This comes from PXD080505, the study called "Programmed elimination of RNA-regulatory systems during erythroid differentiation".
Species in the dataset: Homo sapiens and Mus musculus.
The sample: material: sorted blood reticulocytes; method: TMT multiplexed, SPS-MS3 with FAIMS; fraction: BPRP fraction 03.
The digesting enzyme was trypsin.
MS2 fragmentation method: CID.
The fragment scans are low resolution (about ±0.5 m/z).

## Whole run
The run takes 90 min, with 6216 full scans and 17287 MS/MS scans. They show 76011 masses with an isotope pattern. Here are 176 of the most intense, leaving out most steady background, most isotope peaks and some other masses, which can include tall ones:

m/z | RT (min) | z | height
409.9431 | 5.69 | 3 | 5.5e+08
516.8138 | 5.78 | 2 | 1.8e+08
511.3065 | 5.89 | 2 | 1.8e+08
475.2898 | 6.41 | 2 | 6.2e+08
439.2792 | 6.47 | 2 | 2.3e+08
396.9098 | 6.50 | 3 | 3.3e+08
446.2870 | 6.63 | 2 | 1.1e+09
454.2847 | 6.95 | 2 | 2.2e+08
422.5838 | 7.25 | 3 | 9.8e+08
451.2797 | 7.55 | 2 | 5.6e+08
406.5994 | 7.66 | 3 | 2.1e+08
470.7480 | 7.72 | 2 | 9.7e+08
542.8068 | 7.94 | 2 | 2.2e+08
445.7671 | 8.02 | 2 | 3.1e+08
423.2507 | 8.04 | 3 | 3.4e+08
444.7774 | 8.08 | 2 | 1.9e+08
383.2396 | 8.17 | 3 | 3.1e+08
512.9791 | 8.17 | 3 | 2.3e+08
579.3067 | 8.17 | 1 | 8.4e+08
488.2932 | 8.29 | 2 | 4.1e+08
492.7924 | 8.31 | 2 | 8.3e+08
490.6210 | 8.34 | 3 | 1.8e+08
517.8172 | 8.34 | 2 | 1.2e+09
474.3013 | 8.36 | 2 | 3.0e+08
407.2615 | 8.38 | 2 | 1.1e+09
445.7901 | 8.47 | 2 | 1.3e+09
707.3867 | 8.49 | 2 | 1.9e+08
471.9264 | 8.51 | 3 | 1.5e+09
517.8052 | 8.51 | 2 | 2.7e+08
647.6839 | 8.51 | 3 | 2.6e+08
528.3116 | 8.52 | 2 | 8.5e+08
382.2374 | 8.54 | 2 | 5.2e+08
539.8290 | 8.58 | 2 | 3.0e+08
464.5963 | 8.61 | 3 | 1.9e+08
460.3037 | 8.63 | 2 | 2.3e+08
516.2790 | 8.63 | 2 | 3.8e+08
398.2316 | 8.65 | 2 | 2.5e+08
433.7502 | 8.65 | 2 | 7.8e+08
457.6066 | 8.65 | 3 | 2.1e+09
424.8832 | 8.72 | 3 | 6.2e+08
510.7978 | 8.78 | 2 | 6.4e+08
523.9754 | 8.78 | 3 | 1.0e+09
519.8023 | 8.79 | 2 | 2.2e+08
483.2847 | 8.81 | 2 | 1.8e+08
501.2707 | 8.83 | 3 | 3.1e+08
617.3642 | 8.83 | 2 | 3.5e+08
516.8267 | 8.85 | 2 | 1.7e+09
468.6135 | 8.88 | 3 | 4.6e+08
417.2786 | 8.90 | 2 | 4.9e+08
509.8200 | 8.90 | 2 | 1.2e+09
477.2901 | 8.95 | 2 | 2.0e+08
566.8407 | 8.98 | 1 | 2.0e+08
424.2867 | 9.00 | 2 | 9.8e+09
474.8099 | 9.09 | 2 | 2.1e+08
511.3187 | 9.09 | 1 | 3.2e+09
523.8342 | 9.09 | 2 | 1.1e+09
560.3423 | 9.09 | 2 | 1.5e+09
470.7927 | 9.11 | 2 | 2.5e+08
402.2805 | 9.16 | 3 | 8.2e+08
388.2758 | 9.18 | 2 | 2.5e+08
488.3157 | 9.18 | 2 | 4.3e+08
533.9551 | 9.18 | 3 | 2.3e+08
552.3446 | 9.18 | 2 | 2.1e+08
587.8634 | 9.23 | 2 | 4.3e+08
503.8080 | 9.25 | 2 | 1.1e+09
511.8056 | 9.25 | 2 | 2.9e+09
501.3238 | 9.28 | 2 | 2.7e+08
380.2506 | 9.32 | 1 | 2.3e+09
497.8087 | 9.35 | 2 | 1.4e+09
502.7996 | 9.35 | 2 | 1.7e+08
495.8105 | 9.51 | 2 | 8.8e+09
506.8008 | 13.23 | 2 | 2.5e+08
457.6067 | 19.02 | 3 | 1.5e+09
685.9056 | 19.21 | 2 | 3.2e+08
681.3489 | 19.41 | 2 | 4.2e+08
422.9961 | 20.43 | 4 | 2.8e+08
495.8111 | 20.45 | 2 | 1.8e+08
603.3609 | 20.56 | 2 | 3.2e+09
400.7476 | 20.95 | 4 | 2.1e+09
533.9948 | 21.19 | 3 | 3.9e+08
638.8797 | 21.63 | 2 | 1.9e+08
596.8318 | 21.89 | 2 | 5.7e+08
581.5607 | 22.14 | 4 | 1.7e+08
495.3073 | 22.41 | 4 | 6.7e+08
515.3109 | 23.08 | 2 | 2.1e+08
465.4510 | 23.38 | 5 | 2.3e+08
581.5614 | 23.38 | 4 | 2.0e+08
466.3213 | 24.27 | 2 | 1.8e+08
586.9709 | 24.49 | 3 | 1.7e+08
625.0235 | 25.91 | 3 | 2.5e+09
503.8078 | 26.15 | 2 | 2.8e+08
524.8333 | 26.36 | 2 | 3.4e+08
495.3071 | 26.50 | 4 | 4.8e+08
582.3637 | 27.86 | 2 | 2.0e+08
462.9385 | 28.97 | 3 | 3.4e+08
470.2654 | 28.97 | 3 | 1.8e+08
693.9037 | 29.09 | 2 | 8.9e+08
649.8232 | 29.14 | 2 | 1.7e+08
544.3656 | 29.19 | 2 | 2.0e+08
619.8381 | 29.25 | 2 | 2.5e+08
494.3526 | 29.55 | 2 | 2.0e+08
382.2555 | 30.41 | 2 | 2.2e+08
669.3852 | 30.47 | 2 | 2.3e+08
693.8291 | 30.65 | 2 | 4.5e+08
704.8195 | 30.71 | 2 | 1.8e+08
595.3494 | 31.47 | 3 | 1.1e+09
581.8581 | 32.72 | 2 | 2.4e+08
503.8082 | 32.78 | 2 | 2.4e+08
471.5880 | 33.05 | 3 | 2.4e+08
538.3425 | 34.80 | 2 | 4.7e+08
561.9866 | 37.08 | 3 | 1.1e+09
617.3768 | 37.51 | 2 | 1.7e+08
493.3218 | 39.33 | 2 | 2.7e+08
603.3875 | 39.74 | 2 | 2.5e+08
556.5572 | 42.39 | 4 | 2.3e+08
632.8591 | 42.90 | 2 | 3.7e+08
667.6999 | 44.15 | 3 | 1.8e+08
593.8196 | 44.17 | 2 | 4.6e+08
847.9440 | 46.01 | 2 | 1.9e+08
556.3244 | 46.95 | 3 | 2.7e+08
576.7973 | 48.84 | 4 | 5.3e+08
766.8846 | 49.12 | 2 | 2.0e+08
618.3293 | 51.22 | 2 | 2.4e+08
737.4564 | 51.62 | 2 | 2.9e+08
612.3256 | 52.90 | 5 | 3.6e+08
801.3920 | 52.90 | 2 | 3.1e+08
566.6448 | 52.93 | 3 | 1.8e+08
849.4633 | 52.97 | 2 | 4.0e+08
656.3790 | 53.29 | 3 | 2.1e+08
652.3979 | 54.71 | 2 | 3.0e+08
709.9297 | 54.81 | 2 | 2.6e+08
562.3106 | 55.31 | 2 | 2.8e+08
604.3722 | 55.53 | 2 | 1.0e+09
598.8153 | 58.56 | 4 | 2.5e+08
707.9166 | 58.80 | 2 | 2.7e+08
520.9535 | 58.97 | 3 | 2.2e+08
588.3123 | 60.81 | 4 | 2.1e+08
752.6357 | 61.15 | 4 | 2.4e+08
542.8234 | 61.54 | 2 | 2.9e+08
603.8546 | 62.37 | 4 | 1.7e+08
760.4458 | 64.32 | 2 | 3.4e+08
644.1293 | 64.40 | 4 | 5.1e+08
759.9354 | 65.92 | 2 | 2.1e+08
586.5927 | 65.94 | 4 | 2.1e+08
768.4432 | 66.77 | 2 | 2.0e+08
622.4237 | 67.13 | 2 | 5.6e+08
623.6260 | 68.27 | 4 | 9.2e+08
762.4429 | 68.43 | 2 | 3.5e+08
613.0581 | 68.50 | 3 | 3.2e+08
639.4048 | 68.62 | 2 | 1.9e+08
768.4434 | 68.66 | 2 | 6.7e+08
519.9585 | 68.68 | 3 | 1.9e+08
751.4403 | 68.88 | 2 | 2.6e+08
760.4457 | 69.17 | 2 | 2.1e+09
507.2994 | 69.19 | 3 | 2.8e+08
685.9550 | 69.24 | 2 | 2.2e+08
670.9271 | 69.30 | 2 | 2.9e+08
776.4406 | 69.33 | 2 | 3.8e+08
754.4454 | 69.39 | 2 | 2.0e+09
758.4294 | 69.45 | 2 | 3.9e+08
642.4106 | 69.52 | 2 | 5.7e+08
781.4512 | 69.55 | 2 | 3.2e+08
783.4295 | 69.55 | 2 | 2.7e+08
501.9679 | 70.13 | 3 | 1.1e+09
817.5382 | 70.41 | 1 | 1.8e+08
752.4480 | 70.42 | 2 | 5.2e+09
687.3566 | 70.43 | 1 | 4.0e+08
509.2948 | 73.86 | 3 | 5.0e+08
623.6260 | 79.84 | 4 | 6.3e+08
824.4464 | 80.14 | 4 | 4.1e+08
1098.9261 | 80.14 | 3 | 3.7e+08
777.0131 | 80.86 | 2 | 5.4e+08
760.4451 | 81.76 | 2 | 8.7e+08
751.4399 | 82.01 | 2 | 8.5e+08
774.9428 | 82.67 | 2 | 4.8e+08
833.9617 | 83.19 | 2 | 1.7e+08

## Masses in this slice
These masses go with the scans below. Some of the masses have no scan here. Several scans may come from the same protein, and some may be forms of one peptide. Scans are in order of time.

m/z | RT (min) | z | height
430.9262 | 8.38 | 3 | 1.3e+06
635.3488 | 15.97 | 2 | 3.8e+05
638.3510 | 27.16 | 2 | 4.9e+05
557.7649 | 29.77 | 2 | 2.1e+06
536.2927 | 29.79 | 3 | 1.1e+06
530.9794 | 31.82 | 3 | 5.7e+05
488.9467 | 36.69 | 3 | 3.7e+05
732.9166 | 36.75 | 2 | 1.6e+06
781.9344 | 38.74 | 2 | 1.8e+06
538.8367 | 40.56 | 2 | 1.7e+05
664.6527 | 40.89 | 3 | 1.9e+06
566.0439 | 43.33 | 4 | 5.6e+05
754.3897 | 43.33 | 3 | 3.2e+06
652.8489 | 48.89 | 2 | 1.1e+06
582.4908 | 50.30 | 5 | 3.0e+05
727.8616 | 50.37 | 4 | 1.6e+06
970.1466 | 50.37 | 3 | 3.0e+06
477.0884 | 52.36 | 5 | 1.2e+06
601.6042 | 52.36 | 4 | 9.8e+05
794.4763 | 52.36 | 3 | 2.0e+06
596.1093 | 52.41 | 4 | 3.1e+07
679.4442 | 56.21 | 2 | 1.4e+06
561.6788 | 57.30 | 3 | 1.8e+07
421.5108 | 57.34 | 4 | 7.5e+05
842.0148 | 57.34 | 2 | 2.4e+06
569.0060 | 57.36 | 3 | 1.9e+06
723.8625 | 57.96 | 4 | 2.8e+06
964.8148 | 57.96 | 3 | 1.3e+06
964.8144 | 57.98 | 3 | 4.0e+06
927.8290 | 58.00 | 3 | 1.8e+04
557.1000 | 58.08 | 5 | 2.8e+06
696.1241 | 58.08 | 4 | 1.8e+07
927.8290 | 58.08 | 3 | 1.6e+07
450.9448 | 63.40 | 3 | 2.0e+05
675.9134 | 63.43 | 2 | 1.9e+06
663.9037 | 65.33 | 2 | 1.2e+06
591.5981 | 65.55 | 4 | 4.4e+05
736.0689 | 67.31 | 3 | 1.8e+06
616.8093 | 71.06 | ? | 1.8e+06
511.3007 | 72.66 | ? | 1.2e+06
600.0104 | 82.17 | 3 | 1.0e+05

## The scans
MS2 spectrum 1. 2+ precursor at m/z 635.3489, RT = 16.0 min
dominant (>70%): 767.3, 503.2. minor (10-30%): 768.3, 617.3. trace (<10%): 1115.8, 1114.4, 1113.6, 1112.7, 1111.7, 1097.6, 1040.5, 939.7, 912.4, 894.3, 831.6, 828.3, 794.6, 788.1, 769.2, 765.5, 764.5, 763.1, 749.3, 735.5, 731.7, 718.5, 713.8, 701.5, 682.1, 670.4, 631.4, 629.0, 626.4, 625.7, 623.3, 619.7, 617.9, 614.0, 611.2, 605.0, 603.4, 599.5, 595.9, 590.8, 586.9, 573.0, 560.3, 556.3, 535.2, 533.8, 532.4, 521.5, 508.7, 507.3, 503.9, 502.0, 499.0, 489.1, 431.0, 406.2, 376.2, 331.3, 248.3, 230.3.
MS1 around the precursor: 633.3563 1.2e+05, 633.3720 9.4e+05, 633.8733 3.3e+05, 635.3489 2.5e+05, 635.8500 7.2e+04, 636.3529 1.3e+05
Annotated peaks:
y1	376.2
y2	507.3
y3	670.4
y4	767.3
b1	331.3
b3	503.2
b6	894.3
precursor-18(2+)	626.4
y4 isotope	768.3
Hits:
1) (+229.16)-TGDPYMK(+229.16) 95%

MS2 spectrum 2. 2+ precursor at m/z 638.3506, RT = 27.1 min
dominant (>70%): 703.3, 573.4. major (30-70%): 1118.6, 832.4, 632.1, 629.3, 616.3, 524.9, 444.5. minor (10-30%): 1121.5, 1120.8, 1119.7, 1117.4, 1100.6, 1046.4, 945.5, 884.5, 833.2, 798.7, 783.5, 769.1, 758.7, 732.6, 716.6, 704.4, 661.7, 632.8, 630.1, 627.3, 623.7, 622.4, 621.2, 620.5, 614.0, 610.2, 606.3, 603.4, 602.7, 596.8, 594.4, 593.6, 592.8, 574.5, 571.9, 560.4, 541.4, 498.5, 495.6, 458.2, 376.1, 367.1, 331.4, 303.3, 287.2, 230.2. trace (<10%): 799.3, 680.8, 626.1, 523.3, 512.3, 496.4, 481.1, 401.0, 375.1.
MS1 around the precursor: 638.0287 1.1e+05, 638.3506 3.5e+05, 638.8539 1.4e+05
Annotated peaks:
y5	606.3
y6	703.3
y7	832.4
y8	945.5
b1	331.4
b2	444.5
b3	573.4
b5	783.5
a1	303.3
precursor-18(2+)	629.3
b3 isotope	574.5
y6 isotope	704.4
Hits:
1) (+229.16)-TIEPLTC(+57.02)GR 98%

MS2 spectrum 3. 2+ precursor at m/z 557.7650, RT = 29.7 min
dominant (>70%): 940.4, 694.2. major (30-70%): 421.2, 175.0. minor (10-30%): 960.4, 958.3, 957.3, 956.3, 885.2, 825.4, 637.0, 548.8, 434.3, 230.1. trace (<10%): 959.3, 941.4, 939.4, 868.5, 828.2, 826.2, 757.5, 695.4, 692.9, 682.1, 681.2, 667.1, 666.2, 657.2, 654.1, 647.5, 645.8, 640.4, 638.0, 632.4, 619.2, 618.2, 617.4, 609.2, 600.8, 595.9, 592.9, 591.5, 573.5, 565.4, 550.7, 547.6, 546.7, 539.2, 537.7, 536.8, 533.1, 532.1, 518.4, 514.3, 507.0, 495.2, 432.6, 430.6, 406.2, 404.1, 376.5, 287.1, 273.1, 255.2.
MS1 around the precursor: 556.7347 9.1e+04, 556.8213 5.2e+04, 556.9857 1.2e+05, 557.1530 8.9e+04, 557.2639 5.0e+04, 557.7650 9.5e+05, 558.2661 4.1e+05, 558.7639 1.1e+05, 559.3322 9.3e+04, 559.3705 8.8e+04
Annotated peaks:
y1	175.0
y3	421.2
y5	681.2
y6	828.2
b1	287.1
b2	434.3
b3	565.4
b4	694.2
b5	825.4
b6	940.4
y3-17	404.1
precursor-18(2+)	548.8
b4 isotope	695.4
b5 isotope	826.2
b6 isotope	941.4
Hits:
1) (+229.16)-GFMEMDR 98%

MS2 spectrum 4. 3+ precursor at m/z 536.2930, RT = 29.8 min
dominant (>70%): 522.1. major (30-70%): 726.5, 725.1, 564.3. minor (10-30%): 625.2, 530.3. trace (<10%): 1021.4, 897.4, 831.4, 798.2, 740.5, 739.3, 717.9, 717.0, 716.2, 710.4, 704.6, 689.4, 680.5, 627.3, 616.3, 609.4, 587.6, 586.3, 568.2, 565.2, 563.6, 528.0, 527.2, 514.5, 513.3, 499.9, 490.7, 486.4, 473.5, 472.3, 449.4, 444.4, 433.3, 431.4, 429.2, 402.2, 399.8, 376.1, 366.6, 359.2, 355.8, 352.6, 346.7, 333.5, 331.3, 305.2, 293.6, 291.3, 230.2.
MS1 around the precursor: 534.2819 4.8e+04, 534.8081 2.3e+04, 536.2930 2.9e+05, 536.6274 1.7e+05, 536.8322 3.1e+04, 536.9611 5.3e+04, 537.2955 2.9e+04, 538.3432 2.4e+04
Annotated peaks:
y1	376.1
y2	433.3
y3	564.3
y5(2+)	399.8
y6(2+)	449.4
y7(2+)	499.9
y8(2+)	568.2
y9(2+)	625.2
b2	472.3
b4(2+)	355.8
b7(2+)	522.1
y7-18(2+)	490.7
precursor-18(3+)	530.3
y3 isotope	565.2
Hits:
1) (+229.16)-EIHTVPDMGK(+229.16) with a sodium ion in place of a proton (+21.982 Da); the site is not settled 90%

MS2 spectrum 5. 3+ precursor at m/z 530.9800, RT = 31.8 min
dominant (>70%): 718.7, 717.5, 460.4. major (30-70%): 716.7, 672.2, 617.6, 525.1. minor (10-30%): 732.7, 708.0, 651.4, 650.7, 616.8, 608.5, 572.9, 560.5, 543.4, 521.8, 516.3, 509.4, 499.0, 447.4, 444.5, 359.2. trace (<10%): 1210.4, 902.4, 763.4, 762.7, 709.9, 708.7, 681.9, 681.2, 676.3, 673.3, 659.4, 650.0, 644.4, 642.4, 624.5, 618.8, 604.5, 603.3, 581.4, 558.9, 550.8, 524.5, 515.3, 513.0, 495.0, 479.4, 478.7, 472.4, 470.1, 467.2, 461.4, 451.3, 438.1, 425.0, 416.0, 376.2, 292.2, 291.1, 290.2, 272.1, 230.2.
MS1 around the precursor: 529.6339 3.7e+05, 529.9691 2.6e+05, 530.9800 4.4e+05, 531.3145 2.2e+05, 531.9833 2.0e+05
Annotated peaks: no assignments
Hits: none found

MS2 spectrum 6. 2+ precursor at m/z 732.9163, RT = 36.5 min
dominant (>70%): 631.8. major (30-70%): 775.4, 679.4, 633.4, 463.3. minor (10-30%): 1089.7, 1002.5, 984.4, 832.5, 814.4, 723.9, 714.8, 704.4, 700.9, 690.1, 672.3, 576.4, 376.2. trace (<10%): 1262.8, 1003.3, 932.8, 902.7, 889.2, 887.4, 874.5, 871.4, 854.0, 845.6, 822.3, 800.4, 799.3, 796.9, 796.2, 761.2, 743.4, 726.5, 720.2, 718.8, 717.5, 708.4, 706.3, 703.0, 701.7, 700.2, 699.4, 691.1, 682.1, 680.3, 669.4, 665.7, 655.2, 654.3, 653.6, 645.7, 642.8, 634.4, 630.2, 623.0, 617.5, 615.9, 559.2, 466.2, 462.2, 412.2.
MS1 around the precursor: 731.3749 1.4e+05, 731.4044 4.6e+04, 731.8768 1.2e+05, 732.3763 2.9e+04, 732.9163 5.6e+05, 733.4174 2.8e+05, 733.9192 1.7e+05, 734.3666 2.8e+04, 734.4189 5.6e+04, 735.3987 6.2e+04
Annotated peaks:
y1	376.2
y3	576.4
y4	633.4
y5	704.4
y6	775.4
y7	874.5
y10	1262.8
y10(2+)	631.8
b7	761.2
b8	832.5
b11	1089.7
b6-18	672.3
b7-18	743.4
b8-18	814.4
b9-18	871.4
b10-18	984.4
y2 or b4	463.3
b10 or y8	1002.5
precursor-18(2+)	723.9
y4 isotope	634.4
Hits:
1) TTPYQVAAGISK(+229.16) 99%

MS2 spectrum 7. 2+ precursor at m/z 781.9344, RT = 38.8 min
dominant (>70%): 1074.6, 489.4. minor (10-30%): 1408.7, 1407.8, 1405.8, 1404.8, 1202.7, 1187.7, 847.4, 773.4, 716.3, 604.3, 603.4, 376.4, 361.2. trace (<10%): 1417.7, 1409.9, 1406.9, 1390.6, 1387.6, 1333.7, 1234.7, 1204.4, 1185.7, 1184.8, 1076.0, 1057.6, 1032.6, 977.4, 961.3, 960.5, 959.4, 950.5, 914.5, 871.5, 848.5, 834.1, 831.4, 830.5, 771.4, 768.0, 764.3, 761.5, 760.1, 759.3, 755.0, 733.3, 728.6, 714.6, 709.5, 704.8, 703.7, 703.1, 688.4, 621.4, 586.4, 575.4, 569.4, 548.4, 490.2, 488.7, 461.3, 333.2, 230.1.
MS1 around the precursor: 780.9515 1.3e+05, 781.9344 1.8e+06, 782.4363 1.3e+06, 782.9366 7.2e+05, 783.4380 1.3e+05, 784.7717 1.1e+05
Annotated peaks:
y1	376.4
y3	604.3
y4	733.3
y5	847.4
y8	1202.7
b1	361.2
b3	603.4
b4	716.3
b5	830.5
b6	959.4
b8	1187.7
y8-18	1184.8
a1	333.2
a2	461.3
a3	575.4
a4	688.4
y2 or b2	489.4
b7-17 or y7-17	1057.6
y7 or b7	1074.6
b5 isotope	831.4
y5 isotope	848.5
Hits:
1) (+229.16)-MQNINEDLK(+229.16) 99%

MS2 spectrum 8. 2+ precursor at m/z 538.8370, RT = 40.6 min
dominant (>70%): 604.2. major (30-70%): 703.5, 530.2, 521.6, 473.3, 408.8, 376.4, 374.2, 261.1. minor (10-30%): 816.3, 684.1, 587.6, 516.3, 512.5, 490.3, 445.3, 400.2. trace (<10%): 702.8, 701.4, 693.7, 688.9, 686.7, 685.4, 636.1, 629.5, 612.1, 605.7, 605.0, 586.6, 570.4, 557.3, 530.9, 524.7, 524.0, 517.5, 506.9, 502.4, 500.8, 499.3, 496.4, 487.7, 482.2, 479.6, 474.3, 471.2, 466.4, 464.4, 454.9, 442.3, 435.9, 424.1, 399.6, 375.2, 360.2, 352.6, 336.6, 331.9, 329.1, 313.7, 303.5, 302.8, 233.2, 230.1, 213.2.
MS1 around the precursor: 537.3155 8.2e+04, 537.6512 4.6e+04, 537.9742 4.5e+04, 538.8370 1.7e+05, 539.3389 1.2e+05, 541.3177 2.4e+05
Annotated peaks:
y1	376.4
y2	490.3
y3	604.2
y4	703.5
y5	816.3
y5(2+)	408.8
b2	261.1
b3	374.2
b4	473.3
b6	701.4
a2	233.2
a4	445.3
precursor-18(2+)	530.2
b3 isotope	375.2
b4 isotope	474.3
Hits:
1) LFLVNNK(+229.16) 99%

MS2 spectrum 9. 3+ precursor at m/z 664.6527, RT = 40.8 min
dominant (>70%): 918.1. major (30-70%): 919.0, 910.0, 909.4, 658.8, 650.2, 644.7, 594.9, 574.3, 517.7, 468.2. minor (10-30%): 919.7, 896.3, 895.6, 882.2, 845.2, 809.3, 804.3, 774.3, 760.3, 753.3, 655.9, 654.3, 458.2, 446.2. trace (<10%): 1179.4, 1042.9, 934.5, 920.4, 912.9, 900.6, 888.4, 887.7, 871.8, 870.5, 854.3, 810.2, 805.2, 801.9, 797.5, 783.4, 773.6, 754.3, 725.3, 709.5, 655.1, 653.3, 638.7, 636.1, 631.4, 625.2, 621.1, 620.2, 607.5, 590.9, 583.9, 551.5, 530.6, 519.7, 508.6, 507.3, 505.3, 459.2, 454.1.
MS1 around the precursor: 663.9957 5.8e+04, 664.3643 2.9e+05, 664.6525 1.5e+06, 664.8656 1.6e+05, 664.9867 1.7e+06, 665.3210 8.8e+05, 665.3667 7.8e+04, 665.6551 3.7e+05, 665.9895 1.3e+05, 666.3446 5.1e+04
Annotated peaks:
y4	446.2
y7	804.3
y10(2+)	620.2
b3	507.3
b4	654.3
b5	753.3
b8(2+)	594.9
b10(2+)	709.5
b11(2+)	774.3
b12(2+)	809.3
b13(2+)	845.2
b14(2+)	909.4
precursor-18(3+)	658.8
b5 isotope	754.3
y7 isotope	805.2
Hits:
1) (+229.16)-GYGFVHFETQEAAER plus a sodium ion in place of a proton (+21.982 Da), site not determined 90%

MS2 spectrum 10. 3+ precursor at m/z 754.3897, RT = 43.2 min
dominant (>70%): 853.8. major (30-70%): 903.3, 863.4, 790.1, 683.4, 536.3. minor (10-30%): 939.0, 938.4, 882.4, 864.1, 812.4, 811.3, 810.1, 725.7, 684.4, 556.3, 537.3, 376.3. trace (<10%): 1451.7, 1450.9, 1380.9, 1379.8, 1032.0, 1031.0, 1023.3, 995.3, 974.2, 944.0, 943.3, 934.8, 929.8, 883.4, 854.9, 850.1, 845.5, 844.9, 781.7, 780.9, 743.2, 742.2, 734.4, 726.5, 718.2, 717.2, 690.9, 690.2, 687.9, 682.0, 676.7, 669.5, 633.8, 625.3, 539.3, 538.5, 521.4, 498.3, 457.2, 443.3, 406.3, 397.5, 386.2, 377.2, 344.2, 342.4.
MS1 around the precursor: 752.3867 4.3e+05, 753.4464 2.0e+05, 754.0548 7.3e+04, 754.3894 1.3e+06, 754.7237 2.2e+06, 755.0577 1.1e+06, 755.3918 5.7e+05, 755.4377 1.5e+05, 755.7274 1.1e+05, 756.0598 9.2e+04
Annotated peaks:
y1	376.3
y2	536.3
y3	683.4
y4	811.3
y4(2+)	406.3
y5	882.4
y6(2+)	498.3
y12(2+)	810.1
y13(2+)	853.8
y14(2+)	903.3
y15(2+)	938.4
y17(2+)	1031.0
b4	386.2
b5	457.2
b6	556.3
b13(2+)	633.8
b14	1379.8
b14(2+)	690.2
b15	1450.9
b15(2+)	725.7
b16(2+)	790.1
b17(2+)	863.4
b18(2+)	943.3
b6-17	539.3
b16-18(2+)	780.9
y1 isotope	377.2
y2 isotope	537.3
y3 isotope	684.4
y4 isotope	812.4
y5 isotope	883.4
b14 isotope	1380.9
b15 isotope	1451.7
Hits:
1) ISNAAVSVNDHSALAQFC(+57.02)K(+229.16) 99%

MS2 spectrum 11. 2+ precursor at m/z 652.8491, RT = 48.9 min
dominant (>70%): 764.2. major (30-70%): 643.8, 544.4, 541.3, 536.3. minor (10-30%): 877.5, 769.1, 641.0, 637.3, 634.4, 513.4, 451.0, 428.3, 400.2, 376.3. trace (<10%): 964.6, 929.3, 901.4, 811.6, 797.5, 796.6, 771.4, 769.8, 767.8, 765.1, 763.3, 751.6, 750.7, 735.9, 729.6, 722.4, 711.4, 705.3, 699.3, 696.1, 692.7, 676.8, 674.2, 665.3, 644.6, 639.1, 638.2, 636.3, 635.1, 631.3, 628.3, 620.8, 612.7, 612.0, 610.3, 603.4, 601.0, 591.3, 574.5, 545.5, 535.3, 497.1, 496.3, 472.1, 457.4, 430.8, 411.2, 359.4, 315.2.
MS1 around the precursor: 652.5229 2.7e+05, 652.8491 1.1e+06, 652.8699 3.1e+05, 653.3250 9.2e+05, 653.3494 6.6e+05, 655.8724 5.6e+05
Annotated peaks:
y1	376.3
y2	536.3
y4	764.2
y5	877.5
y7(2+)	544.4
b3	315.2
b4	428.3
b5	541.3
b8	929.3
a4	400.2
a5	513.4
precursor-18(2+)	643.8
y4 isotope	765.1
Hits:
1) C(+57.02)GPLIDLC(+57.02)K(+229.16) 99%

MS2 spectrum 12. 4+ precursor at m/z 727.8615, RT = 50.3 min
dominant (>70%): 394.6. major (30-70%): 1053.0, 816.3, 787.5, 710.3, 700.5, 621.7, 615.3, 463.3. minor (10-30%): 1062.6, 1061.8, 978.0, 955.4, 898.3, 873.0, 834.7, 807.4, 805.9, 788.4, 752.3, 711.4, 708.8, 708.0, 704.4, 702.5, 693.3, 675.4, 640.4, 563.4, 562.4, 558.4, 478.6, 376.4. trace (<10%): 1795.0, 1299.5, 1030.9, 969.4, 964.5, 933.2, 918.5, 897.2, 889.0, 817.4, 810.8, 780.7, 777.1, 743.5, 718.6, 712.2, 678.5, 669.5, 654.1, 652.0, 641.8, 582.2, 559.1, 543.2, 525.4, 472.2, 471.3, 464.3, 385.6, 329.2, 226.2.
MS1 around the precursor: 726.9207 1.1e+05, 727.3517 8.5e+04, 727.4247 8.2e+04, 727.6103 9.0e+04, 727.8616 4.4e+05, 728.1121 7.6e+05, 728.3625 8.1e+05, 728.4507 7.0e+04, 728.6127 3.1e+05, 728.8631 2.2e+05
Annotated peaks:
y1	376.4
y2	463.3
y3	562.4
y5	787.5
y5(2+)	394.6
y7	955.4
y7(2+)	478.6
y8(2+)	558.4
y10(2+)	675.4
y13(2+)	805.9
y14(2+)	834.7
b5	743.5
b12(2+)	678.5
b13(2+)	752.3
b14(2+)	780.7
b15(2+)	816.3
b16(2+)	897.2
b19(2+)	1061.8
y16-18(2+)	933.2
b12-18(2+)	669.5
a3	543.2
y2 isotope	464.3
y3 isotope	563.4
y5 isotope	788.4
Hits:
1) (+229.16)-LLDGDEGPNTGGM(+15.99)GAYC(+57.02)PAPQVSK(+229.16) 99%

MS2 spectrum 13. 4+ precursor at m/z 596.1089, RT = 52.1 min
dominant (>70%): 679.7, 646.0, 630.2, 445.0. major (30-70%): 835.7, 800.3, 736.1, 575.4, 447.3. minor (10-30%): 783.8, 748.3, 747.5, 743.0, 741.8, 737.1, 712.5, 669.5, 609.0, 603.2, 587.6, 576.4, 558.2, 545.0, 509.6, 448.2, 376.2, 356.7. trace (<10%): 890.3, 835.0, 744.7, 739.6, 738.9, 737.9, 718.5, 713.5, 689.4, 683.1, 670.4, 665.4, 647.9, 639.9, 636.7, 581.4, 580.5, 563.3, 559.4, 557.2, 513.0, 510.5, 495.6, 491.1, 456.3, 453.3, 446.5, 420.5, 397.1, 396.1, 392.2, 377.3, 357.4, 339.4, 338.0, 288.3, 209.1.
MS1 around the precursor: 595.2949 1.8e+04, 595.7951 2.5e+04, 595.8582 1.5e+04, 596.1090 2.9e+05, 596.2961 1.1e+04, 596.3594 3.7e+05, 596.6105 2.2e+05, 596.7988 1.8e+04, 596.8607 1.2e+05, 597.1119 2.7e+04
Annotated peaks:
y1	376.2
y2	447.3
y3	575.4
y4	712.5
y4(2+)	356.7
y12(2+)	747.5
b4(2+)	445.0
b5(2+)	509.6
b6(2+)	545.0
b8(2+)	630.2
b9(2+)	679.7
b10(2+)	736.1
b11(2+)	800.3
b12(2+)	835.7
b13(3+)	603.2
b14(3+)	646.0
b15(3+)	669.5
y1 isotope	377.3
y2 isotope	448.2
y3 isotope	576.4
y4 isotope	713.5
Hits:
1) (+229.16)-SK(+229.16)VDEAVAVLQAHQAK(+229.16) 99%

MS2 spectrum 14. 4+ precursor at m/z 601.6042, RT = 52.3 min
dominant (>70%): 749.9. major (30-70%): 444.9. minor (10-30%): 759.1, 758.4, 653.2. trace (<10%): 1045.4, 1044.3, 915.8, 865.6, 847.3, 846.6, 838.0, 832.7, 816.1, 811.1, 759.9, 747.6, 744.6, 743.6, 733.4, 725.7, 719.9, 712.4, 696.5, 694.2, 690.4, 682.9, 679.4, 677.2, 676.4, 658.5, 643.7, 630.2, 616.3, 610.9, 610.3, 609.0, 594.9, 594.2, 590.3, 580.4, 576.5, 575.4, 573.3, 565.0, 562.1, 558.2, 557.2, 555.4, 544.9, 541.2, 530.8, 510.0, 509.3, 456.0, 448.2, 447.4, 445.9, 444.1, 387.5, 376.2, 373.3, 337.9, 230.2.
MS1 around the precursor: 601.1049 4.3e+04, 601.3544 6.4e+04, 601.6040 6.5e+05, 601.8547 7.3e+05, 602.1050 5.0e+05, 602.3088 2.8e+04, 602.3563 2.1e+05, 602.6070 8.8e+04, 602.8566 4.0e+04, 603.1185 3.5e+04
Annotated peaks: no assignments
Hits: unassigned

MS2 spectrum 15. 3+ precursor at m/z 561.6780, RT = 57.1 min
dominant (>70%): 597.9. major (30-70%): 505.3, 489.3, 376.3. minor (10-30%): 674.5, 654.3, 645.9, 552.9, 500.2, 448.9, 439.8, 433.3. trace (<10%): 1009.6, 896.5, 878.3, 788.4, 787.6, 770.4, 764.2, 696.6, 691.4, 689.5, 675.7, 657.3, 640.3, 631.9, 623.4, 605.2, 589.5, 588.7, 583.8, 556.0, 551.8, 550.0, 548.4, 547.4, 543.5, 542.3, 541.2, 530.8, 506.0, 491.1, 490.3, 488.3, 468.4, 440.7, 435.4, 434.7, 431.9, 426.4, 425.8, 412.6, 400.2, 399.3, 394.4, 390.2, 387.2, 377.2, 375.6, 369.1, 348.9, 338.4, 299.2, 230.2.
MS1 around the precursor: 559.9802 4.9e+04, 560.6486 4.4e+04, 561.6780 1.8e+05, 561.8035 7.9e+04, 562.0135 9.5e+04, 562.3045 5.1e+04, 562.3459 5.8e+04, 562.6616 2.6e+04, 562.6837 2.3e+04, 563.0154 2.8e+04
Annotated peaks:
y1	376.3
y2	489.3
y4	674.5
y5	787.6
y5(2+)	394.4
b2	468.4
b5(2+)	399.3
b6	896.5
b6(2+)	448.9
b7	1009.6
b7(2+)	505.3
b9(2+)	597.9
b10(2+)	654.3
b6-18(2+)	439.8
y1 isotope	377.2
y2 isotope	490.3
y5 isotope	788.4
Hits:
1) (+229.16)-THIDTVINALK(+229.16) 99%

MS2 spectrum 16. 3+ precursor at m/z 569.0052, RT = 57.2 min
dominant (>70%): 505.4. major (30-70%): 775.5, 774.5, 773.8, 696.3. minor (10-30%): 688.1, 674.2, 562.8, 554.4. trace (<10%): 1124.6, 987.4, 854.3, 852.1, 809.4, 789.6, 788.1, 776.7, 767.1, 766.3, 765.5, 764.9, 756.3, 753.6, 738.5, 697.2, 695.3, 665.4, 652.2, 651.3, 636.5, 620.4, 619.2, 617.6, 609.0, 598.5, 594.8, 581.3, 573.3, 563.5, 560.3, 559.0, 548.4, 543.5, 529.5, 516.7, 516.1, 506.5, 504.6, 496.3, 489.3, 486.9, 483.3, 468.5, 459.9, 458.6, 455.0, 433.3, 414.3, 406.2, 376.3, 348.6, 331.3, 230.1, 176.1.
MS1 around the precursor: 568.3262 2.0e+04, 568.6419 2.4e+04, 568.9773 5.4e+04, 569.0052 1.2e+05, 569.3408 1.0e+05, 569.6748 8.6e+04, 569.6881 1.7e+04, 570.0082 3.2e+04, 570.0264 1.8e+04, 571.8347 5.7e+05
Annotated peaks: no assignments
Hits: no peptide assigned

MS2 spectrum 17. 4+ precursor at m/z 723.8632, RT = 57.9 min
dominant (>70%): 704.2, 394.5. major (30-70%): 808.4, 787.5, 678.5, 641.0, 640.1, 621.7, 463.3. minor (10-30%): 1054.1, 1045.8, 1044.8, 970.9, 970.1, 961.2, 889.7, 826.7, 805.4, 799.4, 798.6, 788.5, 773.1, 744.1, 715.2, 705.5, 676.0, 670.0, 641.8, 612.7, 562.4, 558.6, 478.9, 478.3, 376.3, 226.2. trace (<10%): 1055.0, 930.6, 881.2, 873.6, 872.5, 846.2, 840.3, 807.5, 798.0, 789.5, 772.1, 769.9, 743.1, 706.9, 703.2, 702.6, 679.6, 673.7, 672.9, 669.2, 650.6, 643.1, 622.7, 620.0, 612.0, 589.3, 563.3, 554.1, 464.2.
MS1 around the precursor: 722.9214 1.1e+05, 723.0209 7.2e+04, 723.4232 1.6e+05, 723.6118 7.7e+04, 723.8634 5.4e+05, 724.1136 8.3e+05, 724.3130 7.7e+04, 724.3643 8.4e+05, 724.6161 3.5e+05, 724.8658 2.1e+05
Compared with scan 12, this peptide measures about 15.99 Da lighter. The peaks in common include scan 12's b12(2+), y1, y2, y3, y5, y5(2+) and y7(2+). Shifted by that mass, divided by the ion's charge: that scan's b13(2+) to 744.1, b16(2+) to 889.7, y13(2+) to 798.0, y14(2+) to 826.7.
Annotated peaks:
y1	376.3
y2	463.3
y3	562.4
y5	787.5
y5(2+)	394.5
y7(2+)	478.3
y9(2+)	640.1
y11(2+)	704.2
y12(2+)	769.9
y13(2+)	798.0
y14(2+)	826.7
b6	872.5
b12(2+)	678.5
b13(2+)	744.1
b16(2+)	889.7
y2 isotope	464.2
y3 isotope	563.3
y5 isotope	788.5
Hits:
1) (+229.16)-LLDGDEGPNTGGMGAYC(+57.02)PAPQVSK(+229.16) 99%

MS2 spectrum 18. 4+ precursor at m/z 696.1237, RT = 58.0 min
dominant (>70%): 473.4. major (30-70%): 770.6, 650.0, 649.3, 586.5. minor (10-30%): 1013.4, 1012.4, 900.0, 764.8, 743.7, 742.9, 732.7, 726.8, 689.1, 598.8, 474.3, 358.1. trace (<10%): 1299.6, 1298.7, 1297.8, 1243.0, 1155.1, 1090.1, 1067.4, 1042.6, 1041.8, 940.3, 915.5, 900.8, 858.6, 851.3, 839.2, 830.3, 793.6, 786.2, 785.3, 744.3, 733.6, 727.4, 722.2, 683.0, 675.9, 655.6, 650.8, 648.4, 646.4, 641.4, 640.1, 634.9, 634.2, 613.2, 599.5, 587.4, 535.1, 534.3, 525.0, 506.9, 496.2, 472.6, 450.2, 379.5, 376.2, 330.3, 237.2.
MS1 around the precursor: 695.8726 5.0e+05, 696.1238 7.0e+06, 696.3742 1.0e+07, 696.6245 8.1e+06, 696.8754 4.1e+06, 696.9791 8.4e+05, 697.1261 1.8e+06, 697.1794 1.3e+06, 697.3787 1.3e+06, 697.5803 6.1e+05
Annotated peaks:
y1	376.2
y2	473.4
y2(2+)	237.2
y3	586.5
y11(2+)	742.9
y12(2+)	793.6
b1	358.1
b9(2+)	598.8
b10	1297.8
b11-18(2+)	689.1
a1	330.3
b4 or b10(2+)	649.3
y2 isotope	474.3
y3 isotope	587.4
Hits:
1) (+229.16)-QPPPDSSEETPPTTQNFIIPK(+229.16) 99%

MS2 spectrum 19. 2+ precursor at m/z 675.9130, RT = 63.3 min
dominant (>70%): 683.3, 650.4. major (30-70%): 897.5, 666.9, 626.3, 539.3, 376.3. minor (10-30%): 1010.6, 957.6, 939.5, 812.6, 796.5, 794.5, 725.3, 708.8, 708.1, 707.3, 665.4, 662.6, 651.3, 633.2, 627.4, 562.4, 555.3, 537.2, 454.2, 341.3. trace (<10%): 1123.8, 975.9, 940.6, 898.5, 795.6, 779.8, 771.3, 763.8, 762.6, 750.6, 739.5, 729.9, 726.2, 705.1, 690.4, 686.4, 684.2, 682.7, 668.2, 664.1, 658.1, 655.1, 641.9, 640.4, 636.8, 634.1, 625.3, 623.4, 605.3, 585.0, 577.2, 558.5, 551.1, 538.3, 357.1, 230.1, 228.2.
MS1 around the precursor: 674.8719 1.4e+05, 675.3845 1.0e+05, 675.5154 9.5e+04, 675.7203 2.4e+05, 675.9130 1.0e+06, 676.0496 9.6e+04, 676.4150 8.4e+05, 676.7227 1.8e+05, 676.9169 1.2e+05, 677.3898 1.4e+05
Annotated peaks:
y1	376.3
y2	539.3
y3	626.3
y4	683.3
y5	796.5
y6	897.5
y7	1010.6
y8	1123.8
y8(2+)	562.4
b2	228.2
b3	341.3
b4	454.2
b5	555.3
b7	725.3
b8	812.6
y4-18	665.4
b6-18	650.4
b7-18	707.3
b8-18	794.5
b9-18	957.6
a6	640.4
precursor-18(2+)	666.9
y3 isotope	627.4
b6-18 isotope	651.3
y4 isotope	684.2
b7 isotope	726.2
b8-18 isotope	795.6
y6 isotope	898.5
Hits:
1) NILLTIGSYK(+229.16) 99%

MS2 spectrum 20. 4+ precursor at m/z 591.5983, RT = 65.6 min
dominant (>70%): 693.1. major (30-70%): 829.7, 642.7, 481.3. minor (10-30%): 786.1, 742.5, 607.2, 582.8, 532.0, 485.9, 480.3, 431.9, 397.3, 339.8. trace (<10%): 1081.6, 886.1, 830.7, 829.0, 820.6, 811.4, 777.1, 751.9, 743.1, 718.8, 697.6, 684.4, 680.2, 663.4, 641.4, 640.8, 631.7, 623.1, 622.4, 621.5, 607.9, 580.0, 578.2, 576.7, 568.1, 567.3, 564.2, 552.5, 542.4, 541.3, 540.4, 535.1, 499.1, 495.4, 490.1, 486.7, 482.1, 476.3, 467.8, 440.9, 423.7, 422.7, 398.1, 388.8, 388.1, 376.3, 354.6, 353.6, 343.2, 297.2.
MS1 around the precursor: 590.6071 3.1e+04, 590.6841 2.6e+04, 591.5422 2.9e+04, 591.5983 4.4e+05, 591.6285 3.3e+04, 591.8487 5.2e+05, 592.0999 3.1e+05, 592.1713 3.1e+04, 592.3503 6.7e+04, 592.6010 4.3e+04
Annotated peaks:
y6(2+)	485.9
y8(2+)	607.2
y9(2+)	642.7
y10(2+)	693.1
y11(2+)	742.5
y12(2+)	786.1
y13(2+)	829.7
y14(2+)	886.1
b1	343.2
b2	480.3
b3(2+)	297.2
b5(2+)	397.3
b11(2+)	697.6
b6-18(2+)	431.9
b7-18(2+)	481.3
b8-18(2+)	532.0
Hits:
1) (+229.16)-LHLLSSVTAELPEDK(+229.16)PR 99%

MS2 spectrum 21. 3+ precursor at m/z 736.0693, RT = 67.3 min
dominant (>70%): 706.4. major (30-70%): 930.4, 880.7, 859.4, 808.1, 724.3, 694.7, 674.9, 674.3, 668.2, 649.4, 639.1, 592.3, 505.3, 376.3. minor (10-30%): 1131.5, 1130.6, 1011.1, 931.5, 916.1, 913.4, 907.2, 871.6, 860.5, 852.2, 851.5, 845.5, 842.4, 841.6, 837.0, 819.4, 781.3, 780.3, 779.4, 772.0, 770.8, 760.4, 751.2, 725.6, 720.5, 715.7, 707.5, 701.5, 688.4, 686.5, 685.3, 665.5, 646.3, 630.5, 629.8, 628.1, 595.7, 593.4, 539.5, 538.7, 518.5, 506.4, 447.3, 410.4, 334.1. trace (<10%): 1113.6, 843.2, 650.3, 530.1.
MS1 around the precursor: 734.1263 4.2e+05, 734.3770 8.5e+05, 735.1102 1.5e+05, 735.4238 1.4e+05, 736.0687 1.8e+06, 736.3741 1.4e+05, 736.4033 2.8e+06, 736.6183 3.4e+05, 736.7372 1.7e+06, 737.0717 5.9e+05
Annotated peaks:
y1	376.3
y2	505.3
y3	592.3
y4	649.4
y5	706.4
y6	819.4
y6(2+)	410.4
y10(2+)	639.1
y11(2+)	674.3
y12(2+)	724.3
y15(2+)	880.7
b3	334.1
b4	447.3
b6	646.3
b7	760.4
b8	859.4
b9	930.4
b11	1130.6
b13(2+)	694.7
b14(2+)	751.2
b15(2+)	779.4
b16(2+)	808.1
b17(2+)	851.5
b18(2+)	916.1
b13-18(2+)	685.3
b12(2+) or y10-18(2+)	629.8
y2 isotope	506.4
y3 isotope	593.4
y4 isotope	650.3
y5 isotope	707.5
b8 isotope	860.5
b11 isotope	1131.5
Hits:
1) SVFIAQNVASLQELGGSEK(+229.16) 99%

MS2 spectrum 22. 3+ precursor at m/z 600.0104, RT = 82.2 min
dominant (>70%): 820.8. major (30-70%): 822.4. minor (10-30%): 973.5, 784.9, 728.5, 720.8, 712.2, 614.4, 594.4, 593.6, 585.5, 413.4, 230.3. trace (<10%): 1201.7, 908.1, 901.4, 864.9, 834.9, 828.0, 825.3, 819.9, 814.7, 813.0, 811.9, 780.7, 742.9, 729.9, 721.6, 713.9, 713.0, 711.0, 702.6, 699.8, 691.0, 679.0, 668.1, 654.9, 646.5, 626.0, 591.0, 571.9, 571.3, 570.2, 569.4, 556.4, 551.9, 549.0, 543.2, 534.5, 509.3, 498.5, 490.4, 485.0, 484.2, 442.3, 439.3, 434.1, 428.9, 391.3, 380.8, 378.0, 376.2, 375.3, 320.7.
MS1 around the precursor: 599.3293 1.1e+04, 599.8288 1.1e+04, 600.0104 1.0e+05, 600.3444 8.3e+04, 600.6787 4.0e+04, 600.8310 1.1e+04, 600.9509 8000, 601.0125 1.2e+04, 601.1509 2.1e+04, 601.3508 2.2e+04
Annotated peaks: no assignments
Hits: unidentified

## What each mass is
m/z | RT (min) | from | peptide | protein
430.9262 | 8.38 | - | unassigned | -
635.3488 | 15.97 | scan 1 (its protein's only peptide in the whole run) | (+229.16)-TGDPYMK(+229.16) | Tubgcp3 (rests on one peptide)
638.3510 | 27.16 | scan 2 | (+229.16)-TIEPLTC(+57.02)GR | Ascc3
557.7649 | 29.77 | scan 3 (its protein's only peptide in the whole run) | (+229.16)-GFMEMDR | Aup1 (rests on one peptide)
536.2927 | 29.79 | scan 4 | (+229.16)-EIHTVPDMGK(+229.16) and a sodium ion in place of a proton (+21.982 Da), position not fixed by the fragments | Ptpa
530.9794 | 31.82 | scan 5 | unassigned | -
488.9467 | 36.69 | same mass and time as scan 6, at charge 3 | TTPYQVAAGISK(+229.16) | Tars3
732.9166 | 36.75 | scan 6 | TTPYQVAAGISK(+229.16) | Tars3
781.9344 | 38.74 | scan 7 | (+229.16)-MQNINEDLK(+229.16) | Ascc3
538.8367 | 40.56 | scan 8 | LFLVNNK(+229.16) | Ppp1r7
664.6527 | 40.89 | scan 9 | (+229.16)-GYGFVHFETQEAAER plus a sodium ion in place of a proton (+21.982 Da), site not determined | Pabpc1
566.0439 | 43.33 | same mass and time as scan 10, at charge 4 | ISNAAVSVNDHSALAQFC(+57.02)K(+229.16) | Gart
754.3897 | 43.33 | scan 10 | ISNAAVSVNDHSALAQFC(+57.02)K(+229.16) | Gart
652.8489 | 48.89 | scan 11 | C(+57.02)GPLIDLC(+57.02)K(+229.16) | Tars3
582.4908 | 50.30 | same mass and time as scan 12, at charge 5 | (+229.16)-LLDGDEGPNTGGM(+15.99)GAYC(+57.02)PAPQVSK(+229.16) | Gart
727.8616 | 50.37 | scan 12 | (+229.16)-LLDGDEGPNTGGM(+15.99)GAYC(+57.02)PAPQVSK(+229.16) | Gart
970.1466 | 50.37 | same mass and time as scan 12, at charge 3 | (+229.16)-LLDGDEGPNTGGM(+15.99)GAYC(+57.02)PAPQVSK(+229.16) | Gart
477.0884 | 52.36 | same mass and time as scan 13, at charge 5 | (+229.16)-SK(+229.16)VDEAVAVLQAHQAK(+229.16) | Pabpc1 (or a close relative)
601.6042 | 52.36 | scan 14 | unassigned | -
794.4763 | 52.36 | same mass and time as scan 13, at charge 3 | (+229.16)-SK(+229.16)VDEAVAVLQAHQAK(+229.16) | Pabpc1 (or a close relative)
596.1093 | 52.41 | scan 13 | (+229.16)-SK(+229.16)VDEAVAVLQAHQAK(+229.16) | Pabpc1 (or a close relative)
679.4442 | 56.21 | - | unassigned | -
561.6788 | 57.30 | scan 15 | (+229.16)-THIDTVINALK(+229.16) | Ap2a1
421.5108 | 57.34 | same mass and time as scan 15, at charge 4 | (+229.16)-THIDTVINALK(+229.16) | Ap2a1
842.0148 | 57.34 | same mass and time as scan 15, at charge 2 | (+229.16)-THIDTVINALK(+229.16) | Ap2a1
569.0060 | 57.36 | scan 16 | unassigned | -
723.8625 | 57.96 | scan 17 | (+229.16)-LLDGDEGPNTGGMGAYC(+57.02)PAPQVSK(+229.16) | Gart
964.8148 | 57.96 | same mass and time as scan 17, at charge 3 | (+229.16)-LLDGDEGPNTGGMGAYC(+57.02)PAPQVSK(+229.16) | Gart
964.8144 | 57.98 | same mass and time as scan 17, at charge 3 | (+229.16)-LLDGDEGPNTGGMGAYC(+57.02)PAPQVSK(+229.16) | Gart
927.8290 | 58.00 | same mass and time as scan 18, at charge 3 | (+229.16)-QPPPDSSEETPPTTQNFIIPK(+229.16) | Ptpa
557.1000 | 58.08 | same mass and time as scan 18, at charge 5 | (+229.16)-QPPPDSSEETPPTTQNFIIPK(+229.16) | Ptpa
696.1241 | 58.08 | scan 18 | (+229.16)-QPPPDSSEETPPTTQNFIIPK(+229.16) | Ptpa
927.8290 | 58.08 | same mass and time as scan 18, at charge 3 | (+229.16)-QPPPDSSEETPPTTQNFIIPK(+229.16) | Ptpa
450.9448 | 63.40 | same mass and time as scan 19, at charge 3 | NILLTIGSYK(+229.16) | Cad
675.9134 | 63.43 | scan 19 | NILLTIGSYK(+229.16) | Cad
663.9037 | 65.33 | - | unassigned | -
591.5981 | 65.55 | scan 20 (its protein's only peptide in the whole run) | (+229.16)-LHLLSSVTAELPEDK(+229.16)PR | Qtrt2 (rests on one peptide)
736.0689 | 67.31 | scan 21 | SVFIAQNVASLQELGGSEK(+229.16) | Ubr4
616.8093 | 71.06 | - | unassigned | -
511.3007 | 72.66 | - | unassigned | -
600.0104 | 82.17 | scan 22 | unassigned | -

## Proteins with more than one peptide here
- Scans 2 and 7: 2 peptides of Activating signal cointegrator 1 complex subunit 3 (Ascc3, E9PZJ8). These scans cover residues 63-71 and 1810-1818 of its 2198 residues.
- Scans 4 and 18: 2 peptides of Serine/threonine-protein phosphatase 2A activator (Ptpa, P58389). These scans cover residues 7-27 and 29-38 of its 323 residues.
- Scans 6 and 11: 2 peptides of Threonine--tRNA ligase 2, cytoplasmic (Tars3, Q8BLY2). These scans cover residues 167-178 and 321-329 of its 790 residues.
- Scans 9 and 13: 2 peptides of Polyadenylate-binding protein 1 (Pabpc1, P29341). These scans cover residues 139-153 and 605-620 of its 636 residues. 1 of the peptides could also come from a close relative.
- Scans 10, 12 and 17: 2 peptides of Trifunctional purine biosynthetic protein adenosine-3 (Gart, Q64737). These scans cover residues 45-63 and 221-244 of its 1010 residues.